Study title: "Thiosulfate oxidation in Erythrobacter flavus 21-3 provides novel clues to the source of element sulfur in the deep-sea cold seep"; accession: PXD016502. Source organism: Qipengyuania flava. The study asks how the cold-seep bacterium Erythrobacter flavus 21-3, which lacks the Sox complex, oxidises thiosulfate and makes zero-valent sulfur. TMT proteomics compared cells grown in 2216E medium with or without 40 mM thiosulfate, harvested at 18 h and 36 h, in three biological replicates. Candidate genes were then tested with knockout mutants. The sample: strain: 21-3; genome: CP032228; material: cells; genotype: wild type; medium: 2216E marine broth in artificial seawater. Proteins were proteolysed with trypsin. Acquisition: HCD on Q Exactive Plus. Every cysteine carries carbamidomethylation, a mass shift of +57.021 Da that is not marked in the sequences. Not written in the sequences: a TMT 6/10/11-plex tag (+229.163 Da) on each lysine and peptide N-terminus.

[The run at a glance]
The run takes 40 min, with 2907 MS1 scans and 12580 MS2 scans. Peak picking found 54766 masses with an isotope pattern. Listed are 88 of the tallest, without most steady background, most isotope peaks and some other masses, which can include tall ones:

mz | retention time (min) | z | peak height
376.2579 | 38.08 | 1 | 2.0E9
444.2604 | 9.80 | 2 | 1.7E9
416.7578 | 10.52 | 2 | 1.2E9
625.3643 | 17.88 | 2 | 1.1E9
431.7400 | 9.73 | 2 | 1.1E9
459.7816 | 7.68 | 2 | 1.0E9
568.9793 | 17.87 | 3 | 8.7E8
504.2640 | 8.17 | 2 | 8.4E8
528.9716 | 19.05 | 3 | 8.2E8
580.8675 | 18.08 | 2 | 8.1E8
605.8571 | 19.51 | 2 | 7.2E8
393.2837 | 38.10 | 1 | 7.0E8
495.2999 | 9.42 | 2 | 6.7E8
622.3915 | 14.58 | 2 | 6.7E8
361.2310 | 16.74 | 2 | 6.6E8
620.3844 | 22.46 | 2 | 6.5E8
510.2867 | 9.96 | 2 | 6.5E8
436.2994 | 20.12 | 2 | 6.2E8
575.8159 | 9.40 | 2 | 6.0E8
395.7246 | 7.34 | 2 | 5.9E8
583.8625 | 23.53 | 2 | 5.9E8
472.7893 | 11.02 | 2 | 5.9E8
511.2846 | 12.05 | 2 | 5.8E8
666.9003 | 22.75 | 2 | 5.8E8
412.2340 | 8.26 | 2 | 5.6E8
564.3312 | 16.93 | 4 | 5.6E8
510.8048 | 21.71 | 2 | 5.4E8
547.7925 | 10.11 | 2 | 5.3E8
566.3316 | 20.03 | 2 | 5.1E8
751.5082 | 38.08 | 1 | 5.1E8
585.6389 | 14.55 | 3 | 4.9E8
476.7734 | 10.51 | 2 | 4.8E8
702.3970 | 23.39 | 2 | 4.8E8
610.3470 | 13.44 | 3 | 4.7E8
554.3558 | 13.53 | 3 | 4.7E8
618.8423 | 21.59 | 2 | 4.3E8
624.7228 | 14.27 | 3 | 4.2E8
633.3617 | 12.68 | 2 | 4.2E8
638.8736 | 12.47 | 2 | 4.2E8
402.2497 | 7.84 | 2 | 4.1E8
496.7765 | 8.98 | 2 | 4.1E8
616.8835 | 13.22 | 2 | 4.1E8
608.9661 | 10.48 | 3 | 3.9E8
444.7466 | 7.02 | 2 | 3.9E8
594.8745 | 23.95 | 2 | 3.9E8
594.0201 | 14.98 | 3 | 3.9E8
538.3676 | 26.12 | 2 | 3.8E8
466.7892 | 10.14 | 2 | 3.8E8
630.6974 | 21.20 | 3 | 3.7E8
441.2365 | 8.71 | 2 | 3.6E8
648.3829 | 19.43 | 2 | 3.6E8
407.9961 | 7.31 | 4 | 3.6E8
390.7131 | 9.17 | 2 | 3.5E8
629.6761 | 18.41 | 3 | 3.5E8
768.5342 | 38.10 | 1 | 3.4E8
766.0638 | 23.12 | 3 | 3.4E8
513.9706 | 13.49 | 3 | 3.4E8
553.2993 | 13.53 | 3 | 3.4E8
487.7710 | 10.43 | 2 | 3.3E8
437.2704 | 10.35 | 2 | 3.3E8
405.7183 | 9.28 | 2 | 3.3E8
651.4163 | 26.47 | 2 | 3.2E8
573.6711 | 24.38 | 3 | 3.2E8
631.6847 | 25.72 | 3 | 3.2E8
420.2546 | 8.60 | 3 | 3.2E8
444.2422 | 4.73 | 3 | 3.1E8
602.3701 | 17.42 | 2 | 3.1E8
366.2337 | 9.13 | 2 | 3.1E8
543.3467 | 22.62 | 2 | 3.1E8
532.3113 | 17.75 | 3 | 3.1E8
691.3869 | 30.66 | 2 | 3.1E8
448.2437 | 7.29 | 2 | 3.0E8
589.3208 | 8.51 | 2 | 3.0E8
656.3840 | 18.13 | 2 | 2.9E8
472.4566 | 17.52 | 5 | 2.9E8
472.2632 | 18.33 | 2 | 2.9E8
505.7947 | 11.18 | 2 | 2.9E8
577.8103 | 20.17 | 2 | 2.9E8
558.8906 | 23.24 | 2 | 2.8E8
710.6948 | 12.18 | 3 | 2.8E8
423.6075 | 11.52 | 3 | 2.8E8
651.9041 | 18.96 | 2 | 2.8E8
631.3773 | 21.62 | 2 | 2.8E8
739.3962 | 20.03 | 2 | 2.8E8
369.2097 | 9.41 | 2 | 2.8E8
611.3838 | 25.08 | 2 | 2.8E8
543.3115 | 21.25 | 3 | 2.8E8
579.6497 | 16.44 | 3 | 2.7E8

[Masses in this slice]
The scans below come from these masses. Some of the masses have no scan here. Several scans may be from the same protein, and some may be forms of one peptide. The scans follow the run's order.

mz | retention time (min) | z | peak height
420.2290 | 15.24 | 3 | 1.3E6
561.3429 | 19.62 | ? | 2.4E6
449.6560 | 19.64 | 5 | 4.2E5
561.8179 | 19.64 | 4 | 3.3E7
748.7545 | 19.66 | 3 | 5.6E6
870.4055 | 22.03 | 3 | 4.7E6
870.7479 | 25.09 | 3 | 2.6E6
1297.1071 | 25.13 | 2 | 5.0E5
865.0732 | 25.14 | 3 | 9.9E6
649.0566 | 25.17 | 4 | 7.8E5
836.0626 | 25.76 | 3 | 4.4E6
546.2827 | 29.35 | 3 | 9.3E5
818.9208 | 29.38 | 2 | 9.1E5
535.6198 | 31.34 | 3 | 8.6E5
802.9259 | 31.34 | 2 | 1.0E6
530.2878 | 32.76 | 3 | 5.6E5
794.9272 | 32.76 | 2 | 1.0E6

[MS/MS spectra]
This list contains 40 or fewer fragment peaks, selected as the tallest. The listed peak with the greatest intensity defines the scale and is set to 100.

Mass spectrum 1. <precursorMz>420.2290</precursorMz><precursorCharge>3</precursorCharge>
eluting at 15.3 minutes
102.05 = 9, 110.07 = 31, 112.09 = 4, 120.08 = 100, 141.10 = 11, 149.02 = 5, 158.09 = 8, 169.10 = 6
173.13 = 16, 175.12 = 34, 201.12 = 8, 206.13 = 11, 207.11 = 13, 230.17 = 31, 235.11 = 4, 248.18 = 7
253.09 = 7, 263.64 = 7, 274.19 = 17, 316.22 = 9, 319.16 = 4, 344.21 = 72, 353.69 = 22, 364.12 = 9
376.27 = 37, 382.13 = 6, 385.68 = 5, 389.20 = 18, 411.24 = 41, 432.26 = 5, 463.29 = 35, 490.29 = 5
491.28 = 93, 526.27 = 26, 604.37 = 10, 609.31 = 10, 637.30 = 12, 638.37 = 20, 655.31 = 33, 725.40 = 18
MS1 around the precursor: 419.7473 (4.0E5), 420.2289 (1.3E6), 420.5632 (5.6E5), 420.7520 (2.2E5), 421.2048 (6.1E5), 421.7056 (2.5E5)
Possible sequences:
1. NFIEDHVR, 0.99
Identified fragments:
| m/z | ion |
|---|---|
| 175.12 | y1 |
| 274.19 | y2 |
| 411.24 | y3 |
| 206.13 | y3++ |
| 526.27 | y4 |
| 263.64 | y4++ |
| 655.31 | y5 |
| 344.21 | b1 |
| 491.28 | b2 |
| 604.37 | b3 |
| 158.09 | y1-NH3 |
| 637.30 | y5-H2O |
| 319.16 | y5-H2O++ |
| 316.22 | a1 |
| 463.29 | a2 |
| 253.09 | internal DH |
| 364.12 | internal EDH-H2O |
| 382.13 | internal EDH |
| 102.05 | imm(E) |
| 110.07 | imm(H) |
| 112.09 | imm(R-NH3) |
| 120.08 | imm(F) |
| 230.17 | whole tag |

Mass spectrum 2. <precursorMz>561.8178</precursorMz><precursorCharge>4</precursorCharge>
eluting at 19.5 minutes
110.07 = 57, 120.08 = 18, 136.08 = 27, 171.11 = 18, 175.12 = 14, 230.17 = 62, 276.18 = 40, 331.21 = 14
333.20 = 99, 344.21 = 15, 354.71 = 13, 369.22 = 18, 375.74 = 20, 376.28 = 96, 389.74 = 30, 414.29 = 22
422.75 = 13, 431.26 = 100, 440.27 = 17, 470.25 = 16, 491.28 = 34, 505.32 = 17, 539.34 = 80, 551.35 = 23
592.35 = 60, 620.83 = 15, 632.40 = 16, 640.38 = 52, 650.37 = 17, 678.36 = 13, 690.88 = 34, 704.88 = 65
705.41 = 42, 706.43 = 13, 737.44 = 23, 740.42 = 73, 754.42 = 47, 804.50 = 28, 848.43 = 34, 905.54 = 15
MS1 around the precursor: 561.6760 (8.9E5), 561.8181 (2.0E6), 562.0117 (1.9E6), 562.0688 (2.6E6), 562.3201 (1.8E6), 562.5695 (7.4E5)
Possible sequences:
1. NFIEDHVRPAVPTYK, 0.99
Identified fragments:
| m/z | ion |
|---|---|
| 376.28 | y1 |
| 539.34 | y2 |
| 640.38 | y3 |
| 737.44 | y4 |
| 369.22 | y4++ |
| 344.21 | b1 |
| 491.28 | b2 |
| 848.43 | b5 |
| 620.83 | b8++ |
| 704.88 | b10++ |
| 470.25 | b10+++ |
| 754.42 | b11++ |
| 171.11 | internal AV |
| 110.07 | imm(H) |
| 120.08 | imm(F) |
| 136.08 | imm(Y) |
| 230.17 | whole tag |

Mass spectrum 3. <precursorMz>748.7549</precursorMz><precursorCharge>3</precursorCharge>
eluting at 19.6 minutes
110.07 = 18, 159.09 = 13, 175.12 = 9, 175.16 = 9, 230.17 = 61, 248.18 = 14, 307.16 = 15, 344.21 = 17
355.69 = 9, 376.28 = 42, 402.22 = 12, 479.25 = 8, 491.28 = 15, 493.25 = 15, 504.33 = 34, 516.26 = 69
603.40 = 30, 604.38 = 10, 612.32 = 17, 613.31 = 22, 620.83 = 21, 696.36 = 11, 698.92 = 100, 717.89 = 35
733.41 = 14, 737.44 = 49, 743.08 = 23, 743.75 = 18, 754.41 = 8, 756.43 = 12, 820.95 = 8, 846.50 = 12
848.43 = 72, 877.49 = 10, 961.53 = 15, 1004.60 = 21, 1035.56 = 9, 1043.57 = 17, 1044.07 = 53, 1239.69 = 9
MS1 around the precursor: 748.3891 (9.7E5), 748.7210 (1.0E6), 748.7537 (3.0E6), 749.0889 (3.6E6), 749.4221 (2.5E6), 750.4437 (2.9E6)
Same neutral mass as scan 2, in a different charge state and at about the same time. The peaks in common include that scan's b1, b2, b5, b8++, b11++, y1 and y4.
Possible sequences:
1. NFIEDHVRPAVPTYK, 0.99
Identified fragments:
| m/z | ion |
|---|---|
| 376.28 | y1 |
| 737.44 | y4 |
| 1004.60 | y7 |
| 698.92 | y10++ |
| 756.43 | y11++ |
| 820.95 | y12++ |
| 877.49 | y13++ |
| 344.21 | b1 |
| 491.28 | b2 |
| 733.41 | b4 |
| 848.43 | b5 |
| 493.25 | b6++ |
| 620.83 | b8++ |
| 754.41 | b11++ |
| 612.32 | b8-NH3++ |
| 696.36 | b10-NH3++ |
| 743.08 | parent-NH3+++ |
| 110.07 | imm(H) |
| 230.17 | whole tag |

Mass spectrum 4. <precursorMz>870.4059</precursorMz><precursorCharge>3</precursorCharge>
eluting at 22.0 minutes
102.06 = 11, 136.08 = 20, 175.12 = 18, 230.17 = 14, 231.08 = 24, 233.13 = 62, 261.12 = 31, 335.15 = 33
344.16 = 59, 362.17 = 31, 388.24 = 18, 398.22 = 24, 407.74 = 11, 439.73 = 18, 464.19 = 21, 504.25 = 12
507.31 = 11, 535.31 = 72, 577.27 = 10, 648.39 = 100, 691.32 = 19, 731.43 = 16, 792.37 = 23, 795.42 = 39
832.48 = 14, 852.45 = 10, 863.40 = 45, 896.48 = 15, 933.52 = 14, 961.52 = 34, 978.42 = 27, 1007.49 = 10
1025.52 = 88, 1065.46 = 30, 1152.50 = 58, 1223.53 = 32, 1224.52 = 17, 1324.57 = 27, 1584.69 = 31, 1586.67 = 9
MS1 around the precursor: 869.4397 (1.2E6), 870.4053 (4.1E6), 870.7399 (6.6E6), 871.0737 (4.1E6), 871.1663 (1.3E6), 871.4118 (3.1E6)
Possible sequences:
1. SAFLM[+15.9949]TEPYTASSDATNIECR, 0.99
Identified fragments:
| m/z | ion |
|---|---|
| 175.12 | y1 |
| 335.15 | y2 |
| 464.19 | y3 |
| 577.27 | y4 |
| 691.32 | y5 |
| 792.37 | y6 |
| 863.40 | y7 |
| 978.42 | y8 |
| 1065.46 | y9 |
| 1152.50 | y10 |
| 1223.53 | y11 |
| 1324.57 | y12 |
| 1584.69 | y14 |
| 388.24 | b2 |
| 535.31 | b3 |
| 648.39 | b4 |
| 795.42 | b5 |
| 896.48 | b6 |
| 1025.52 | b7 |
| 832.48 | b6-CH4SO |
| 961.52 | b7-CH4SO |
| 507.31 | a3 |
| 233.13 | internal PY-CO |
| 261.12 | internal PY |
| 362.17 | internal LM[+15.9949]T |
| 102.06 | imm(E) |
| 136.08 | imm(Y) |
| 230.17 | whole tag |

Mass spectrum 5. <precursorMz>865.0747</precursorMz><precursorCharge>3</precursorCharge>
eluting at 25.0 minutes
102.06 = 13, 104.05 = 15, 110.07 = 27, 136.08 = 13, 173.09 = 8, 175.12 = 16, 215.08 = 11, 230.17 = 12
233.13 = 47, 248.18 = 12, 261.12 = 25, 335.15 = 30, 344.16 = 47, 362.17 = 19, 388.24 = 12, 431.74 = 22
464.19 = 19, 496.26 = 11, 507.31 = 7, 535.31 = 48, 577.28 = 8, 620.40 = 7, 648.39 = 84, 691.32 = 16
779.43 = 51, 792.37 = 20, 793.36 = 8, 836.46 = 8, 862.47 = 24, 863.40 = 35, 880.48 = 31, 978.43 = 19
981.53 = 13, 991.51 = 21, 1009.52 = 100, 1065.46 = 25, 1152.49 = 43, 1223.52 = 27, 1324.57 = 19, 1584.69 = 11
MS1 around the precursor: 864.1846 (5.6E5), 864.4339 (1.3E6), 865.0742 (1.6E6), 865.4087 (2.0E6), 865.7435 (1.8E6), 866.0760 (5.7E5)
Compared with scan 4, this peptide measures about 15.99 Da lighter. The peaks in common include that scan's y6, y7, y8, y9, y10, y11, y12 and y14. Moved by the same mass: that scan's b5 to 779.43, b6 to 880.48, b7 to 1009.52.
Possible sequences:
1. SAFLMTEPYTASSDATNIECR, 0.99
Identified fragments:
| m/z | ion |
|---|---|
| 175.12 | y1 |
| 335.15 | y2 |
| 464.19 | y3 |
| 577.28 | y4 |
| 691.32 | y5 |
| 792.37 | y6 |
| 863.40 | y7 |
| 978.43 | y8 |
| 1065.46 | y9 |
| 1152.49 | y10 |
| 1223.52 | y11 |
| 1324.57 | y12 |
| 1584.69 | y14 |
| 388.24 | b2 |
| 535.31 | b3 |
| 648.39 | b4 |
| 779.43 | b5 |
| 880.48 | b6 |
| 1009.52 | b7 |
| 862.47 | b6-H2O |
| 991.51 | b7-H2O |
| 507.31 | a3 |
| 620.40 | a4 |
| 981.53 | a7 |
| 173.09 | internal TA |
| 233.13 | internal PY-CO |
| 261.12 | internal PY |
| 344.16 | internal PYT-H2O |
| 362.17 | internal PYT |
| 102.06 | imm(E) |
| 104.05 | imm(M) |
| 136.08 | imm(Y) |
| 230.17 | whole tag |

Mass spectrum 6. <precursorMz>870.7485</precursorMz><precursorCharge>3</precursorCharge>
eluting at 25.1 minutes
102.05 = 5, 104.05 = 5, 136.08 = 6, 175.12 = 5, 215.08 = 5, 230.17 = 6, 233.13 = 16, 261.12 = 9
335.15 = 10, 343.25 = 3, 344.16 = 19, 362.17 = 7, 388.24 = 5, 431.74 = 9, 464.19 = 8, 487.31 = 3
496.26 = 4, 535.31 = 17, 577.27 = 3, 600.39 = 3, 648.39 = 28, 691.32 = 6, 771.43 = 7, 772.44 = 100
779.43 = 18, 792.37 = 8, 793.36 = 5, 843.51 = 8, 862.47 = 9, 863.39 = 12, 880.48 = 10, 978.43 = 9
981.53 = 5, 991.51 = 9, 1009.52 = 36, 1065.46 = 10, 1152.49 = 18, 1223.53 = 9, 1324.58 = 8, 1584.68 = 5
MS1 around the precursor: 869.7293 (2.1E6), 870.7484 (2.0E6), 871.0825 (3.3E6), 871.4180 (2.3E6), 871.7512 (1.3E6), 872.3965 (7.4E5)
Possible sequences:
1. SAFLMTEP[+15.9949]YTASSDATNIECR via the M+1 peak, 0.90
Identified fragments:
| m/z | ion |
|---|---|
| 175.12 | y1 |
| 335.15 | y2 |
| 464.19 | y3 |
| 577.27 | y4 |
| 691.32 | y5 |
| 792.37 | y6 |
| 863.39 | y7 |
| 978.43 | y8 |
| 1065.46 | y9 |
| 1152.49 | y10 |
| 1223.53 | y11 |
| 1324.58 | y12 |
| 388.24 | b2 |
| 535.31 | b3 |
| 648.39 | b4 |
| 779.43 | b5 |
| 880.48 | b6 |
| 1009.52 | b7 |
| 862.47 | b6-H2O |
| 991.51 | b7-H2O |
| 981.53 | a7 |
| 102.05 | imm(E) |
| 104.05 | imm(M) |
| 136.08 | imm(Y) |
| 230.17 | whole tag |

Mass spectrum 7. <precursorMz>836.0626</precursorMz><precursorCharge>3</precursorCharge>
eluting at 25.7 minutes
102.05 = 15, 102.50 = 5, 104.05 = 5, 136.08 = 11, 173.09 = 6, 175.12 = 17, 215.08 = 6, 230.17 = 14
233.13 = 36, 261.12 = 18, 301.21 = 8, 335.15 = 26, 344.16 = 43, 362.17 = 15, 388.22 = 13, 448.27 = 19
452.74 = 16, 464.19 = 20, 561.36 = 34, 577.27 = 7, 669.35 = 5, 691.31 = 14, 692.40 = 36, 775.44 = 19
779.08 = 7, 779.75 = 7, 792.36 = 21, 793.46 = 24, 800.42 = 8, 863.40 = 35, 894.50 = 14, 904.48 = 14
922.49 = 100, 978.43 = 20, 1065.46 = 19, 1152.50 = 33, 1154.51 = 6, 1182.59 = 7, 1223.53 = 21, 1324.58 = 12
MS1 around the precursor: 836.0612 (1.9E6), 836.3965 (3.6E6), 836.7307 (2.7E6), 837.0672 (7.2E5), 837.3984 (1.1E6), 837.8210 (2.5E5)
Against scan 5, this peptide measures about 87.04 Da lighter. The peaks in common include that scan's y5, y6, y7, y8, y9, y10, y11 and y12. Moved by the same mass: scan 5's b2 to 301.21 (b1 here), b3 to 448.27 (b2 here), b4 to 561.36 (b3 here), b5 to 692.40 (b4 here), b7 to 922.49 (b6 here).
Possible sequences:
1. AFLMTEPYTASSDATNIECR, 0.99
Identified fragments:
| m/z | ion |
|---|---|
| 175.12 | y1 |
| 335.15 | y2 |
| 464.19 | y3 |
| 577.27 | y4 |
| 691.31 | y5 |
| 792.36 | y6 |
| 863.40 | y7 |
| 978.43 | y8 |
| 1065.46 | y9 |
| 1152.50 | y10 |
| 1223.53 | y11 |
| 1324.58 | y12 |
| 301.21 | b1 |
| 448.27 | b2 |
| 561.36 | b3 |
| 692.40 | b4 |
| 922.49 | b6 |
| 775.44 | b5-H2O |
| 904.48 | b6-H2O |
| 894.50 | a6 |
| 173.09 | internal TA |
| 233.13 | internal PY-CO |
| 261.12 | internal PY |
| 344.16 | internal PYT-H2O |
| 362.17 | internal PYT |
| 102.05 | imm(E) |
| 104.05 | imm(M) |
| 136.08 | imm(Y) |
| 230.17 | whole tag |

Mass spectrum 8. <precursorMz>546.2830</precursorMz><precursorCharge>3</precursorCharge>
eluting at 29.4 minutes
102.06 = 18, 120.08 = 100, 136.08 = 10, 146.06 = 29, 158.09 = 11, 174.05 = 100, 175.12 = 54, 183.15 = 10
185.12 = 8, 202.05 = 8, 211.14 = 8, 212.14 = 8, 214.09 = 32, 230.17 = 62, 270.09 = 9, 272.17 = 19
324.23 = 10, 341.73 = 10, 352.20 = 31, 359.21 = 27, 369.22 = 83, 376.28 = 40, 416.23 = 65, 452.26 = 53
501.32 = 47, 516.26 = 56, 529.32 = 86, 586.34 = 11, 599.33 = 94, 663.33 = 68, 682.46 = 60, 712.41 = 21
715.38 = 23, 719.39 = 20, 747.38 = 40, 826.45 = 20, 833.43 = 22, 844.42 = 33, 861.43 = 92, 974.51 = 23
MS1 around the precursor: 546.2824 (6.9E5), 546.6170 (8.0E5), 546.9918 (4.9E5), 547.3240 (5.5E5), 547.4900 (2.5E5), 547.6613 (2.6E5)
Possible sequences:
1. EGIW[+31.9898]NLFM[+15.9949]PPR, 0.90
Identified fragments:
| m/z | ion |
|---|---|
| 175.12 | y1 |
| 272.17 | y2 |
| 369.22 | y3 |
| 185.12 | y3++ |
| 516.26 | y4 |
| 663.33 | y5 |
| 359.21 | b1 |
| 416.23 | b2 |
| 529.32 | b3 |
| 747.38 | b4 |
| 861.43 | b5 |
| 974.51 | b6 |
| 158.09 | y1-NH3 |
| 352.20 | y3-NH3 |
| 452.26 | y4-CH4SO |
| 599.33 | y5-CH4SO |
| 826.45 | y7-CH4SO |
| 501.32 | a3 |
| 719.39 | a4 |
| 102.06 | imm(E) |
| 120.08 | imm(F) |
| 230.17 | whole tag |

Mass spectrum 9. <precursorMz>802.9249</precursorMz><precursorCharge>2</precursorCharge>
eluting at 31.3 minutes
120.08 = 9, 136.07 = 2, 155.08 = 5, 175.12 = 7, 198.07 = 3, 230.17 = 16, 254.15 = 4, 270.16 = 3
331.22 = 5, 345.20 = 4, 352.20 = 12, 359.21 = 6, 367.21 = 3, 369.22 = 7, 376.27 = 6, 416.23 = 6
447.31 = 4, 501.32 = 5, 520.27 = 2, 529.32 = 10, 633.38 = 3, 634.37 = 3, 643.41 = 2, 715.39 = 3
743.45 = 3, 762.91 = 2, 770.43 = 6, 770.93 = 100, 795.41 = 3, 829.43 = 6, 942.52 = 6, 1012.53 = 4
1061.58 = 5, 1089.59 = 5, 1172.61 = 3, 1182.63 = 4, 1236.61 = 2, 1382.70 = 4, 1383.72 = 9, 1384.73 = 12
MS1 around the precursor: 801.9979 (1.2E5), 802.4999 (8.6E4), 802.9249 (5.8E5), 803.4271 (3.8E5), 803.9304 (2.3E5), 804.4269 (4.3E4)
Against scan 8, the neutral mass is about 31.99 Da lighter. Recurring here: that scan's b1, b2, b3, y1 and y3. Moved by the same mass: that scan's b4 to 715.39, b5 to 829.43, b6 to 942.52.
Possible sequences:
1. EGIWNLFM[+15.9949]PPR, 0.99
Identified fragments:
| m/z | ion |
|---|---|
| 175.12 | y1 |
| 369.22 | y3 |
| 359.21 | b1 |
| 416.23 | b2 |
| 529.32 | b3 |
| 715.39 | b4 |
| 829.43 | b5 |
| 942.52 | b6 |
| 1089.59 | b7 |
| 352.20 | y3-NH3 |
| 1012.53 | y8-CH4SO |
| 1182.63 | y10-CH4SO |
| 331.22 | a1 |
| 501.32 | a3 |
| 770.93 | parent-CH4SO++ |
| 120.08 | imm(F) |
| 230.17 | whole tag |

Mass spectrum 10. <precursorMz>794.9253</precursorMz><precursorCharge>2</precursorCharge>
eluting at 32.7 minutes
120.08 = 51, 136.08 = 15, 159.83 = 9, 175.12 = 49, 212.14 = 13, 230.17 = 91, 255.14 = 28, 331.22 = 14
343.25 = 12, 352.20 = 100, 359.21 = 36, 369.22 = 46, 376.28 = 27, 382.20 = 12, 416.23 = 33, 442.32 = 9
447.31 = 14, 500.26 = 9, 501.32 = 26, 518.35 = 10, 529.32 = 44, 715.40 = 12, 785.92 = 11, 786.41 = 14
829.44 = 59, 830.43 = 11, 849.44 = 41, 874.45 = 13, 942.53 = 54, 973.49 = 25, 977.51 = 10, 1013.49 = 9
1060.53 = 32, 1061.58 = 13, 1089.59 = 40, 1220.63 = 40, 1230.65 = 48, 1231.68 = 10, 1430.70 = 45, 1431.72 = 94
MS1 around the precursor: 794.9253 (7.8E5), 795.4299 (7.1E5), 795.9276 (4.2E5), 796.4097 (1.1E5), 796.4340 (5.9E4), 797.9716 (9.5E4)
Relative to scan 9, this peptide measures about 16.00 Da lighter. Shared peaks include that scan's b2, b3, b4, b5, b6, b7, y1 and y3.
Possible sequences:
1. EGIWNLFMPPR, 0.99
Identified fragments:
| m/z | ion |
|---|---|
| 175.12 | y1 |
| 369.22 | y3 |
| 500.26 | y4 |
| 874.45 | y7 |
| 1060.53 | y8 |
| 1230.65 | y10 |
| 359.21 | b1 |
| 416.23 | b2 |
| 529.32 | b3 |
| 715.40 | b4 |
| 829.44 | b5 |
| 942.53 | b6 |
| 1089.59 | b7 |
| 1220.63 | b8 |
| 255.14 | y2-NH3 |
| 352.20 | y3-NH3 |
| 331.22 | a1 |
| 501.32 | a3 |
| 785.92 | parent-H2O++ |
| 786.41 | parent-NH3++ |
| 120.08 | imm(F) |
| 230.17 | whole tag |

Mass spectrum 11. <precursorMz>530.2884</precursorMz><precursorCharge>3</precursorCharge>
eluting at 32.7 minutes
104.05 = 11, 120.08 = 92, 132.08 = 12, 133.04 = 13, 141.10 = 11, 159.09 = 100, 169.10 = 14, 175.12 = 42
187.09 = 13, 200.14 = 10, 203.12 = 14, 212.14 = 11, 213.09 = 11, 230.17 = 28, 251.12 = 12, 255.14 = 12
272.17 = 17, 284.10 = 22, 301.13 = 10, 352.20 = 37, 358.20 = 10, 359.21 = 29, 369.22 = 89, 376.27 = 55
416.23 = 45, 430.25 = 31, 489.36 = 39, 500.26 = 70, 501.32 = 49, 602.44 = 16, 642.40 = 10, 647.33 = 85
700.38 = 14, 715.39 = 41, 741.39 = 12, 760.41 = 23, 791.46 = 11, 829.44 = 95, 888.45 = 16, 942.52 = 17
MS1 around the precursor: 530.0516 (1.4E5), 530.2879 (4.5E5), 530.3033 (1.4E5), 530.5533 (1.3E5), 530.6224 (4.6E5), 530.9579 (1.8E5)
The same neutral mass as scan 10, in a different charge state and at about the same time. The peaks in common include scan 10's b1, b2, b4, b5, b6, y1, y3 and y4.
Possible sequences:
1. EGIWNLFMPPR, 0.99
Identified fragments:
| m/z | ion |
|---|---|
| 175.12 | y1 |
| 272.17 | y2 |
| 369.22 | y3 |
| 500.26 | y4 |
| 647.33 | y5 |
| 760.41 | y6 |
| 359.21 | b1 |
| 416.23 | b2 |
| 715.39 | b4 |
| 829.44 | b5 |
| 942.52 | b6 |
| 255.14 | y2-NH3 |
| 352.20 | y3-NH3 |
| 501.32 | a3 |
| 301.13 | internal WN |
| 104.05 | imm(M) |
| 120.08 | imm(F) |
| 159.09 | imm(W) |
| 230.17 | whole tag |

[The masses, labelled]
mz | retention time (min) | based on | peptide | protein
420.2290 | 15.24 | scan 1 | NFIEDHVR | Acyl-CoA dehydrogenase (A0A222ES63)
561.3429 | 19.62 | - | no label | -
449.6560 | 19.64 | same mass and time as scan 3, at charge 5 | NFIEDHVRPAVPTYK | Acyl-CoA dehydrogenase (A0A222ES63)
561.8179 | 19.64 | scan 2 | NFIEDHVRPAVPTYK | Acyl-CoA dehydrogenase (A0A222ES63)
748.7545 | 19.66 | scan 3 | NFIEDHVRPAVPTYK | Acyl-CoA dehydrogenase (A0A222ES63)
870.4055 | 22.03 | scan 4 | SAFLM[+15.9949]TEPYTASSDATNIECR | Acyl-CoA dehydrogenase (A0A222ES63)
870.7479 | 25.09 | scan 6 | SAFLMTEP[+15.9949]YTASSDATNIECR via the M+1 peak | Acyl-CoA dehydrogenase (A0A222ES63)
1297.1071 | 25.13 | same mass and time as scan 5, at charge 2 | SAFLMTEPYTASSDATNIECR | Acyl-CoA dehydrogenase (A0A222ES63)
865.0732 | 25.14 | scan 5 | SAFLMTEPYTASSDATNIECR | Acyl-CoA dehydrogenase (A0A222ES63)
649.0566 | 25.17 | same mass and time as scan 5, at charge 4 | SAFLMTEPYTASSDATNIECR | Acyl-CoA dehydrogenase (A0A222ES63)
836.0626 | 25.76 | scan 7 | AFLMTEPYTASSDATNIECR | Acyl-CoA dehydrogenase (A0A222ES63)
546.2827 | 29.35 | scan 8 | EGIW[+31.9898]NLFM[+15.9949]PPR | Acyl-CoA dehydrogenase (A0A222ES63)
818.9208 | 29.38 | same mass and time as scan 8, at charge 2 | EGIW[+31.9898]NLFM[+15.9949]PPR | Acyl-CoA dehydrogenase (A0A222ES63)
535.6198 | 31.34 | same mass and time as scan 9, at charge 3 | EGIWNLFM[+15.9949]PPR | Acyl-CoA dehydrogenase (A0A222ES63)
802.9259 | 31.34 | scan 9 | EGIWNLFM[+15.9949]PPR | Acyl-CoA dehydrogenase (A0A222ES63)
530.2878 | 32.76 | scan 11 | EGIWNLFMPPR | Acyl-CoA dehydrogenase (A0A222ES63)
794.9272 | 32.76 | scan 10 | EGIWNLFMPPR | Acyl-CoA dehydrogenase (A0A222ES63)

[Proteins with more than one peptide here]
- Scans 1, 2, 3, 4, 5, 6, 7, 8, 9, 10 and 11: 5 peptides of Acyl-CoA dehydrogenase (D0Y83_00495, A0A222ES63, Qipengyuania flava). These scans cover residues 18-32, 57-67 and 143-163 of its 444 residues.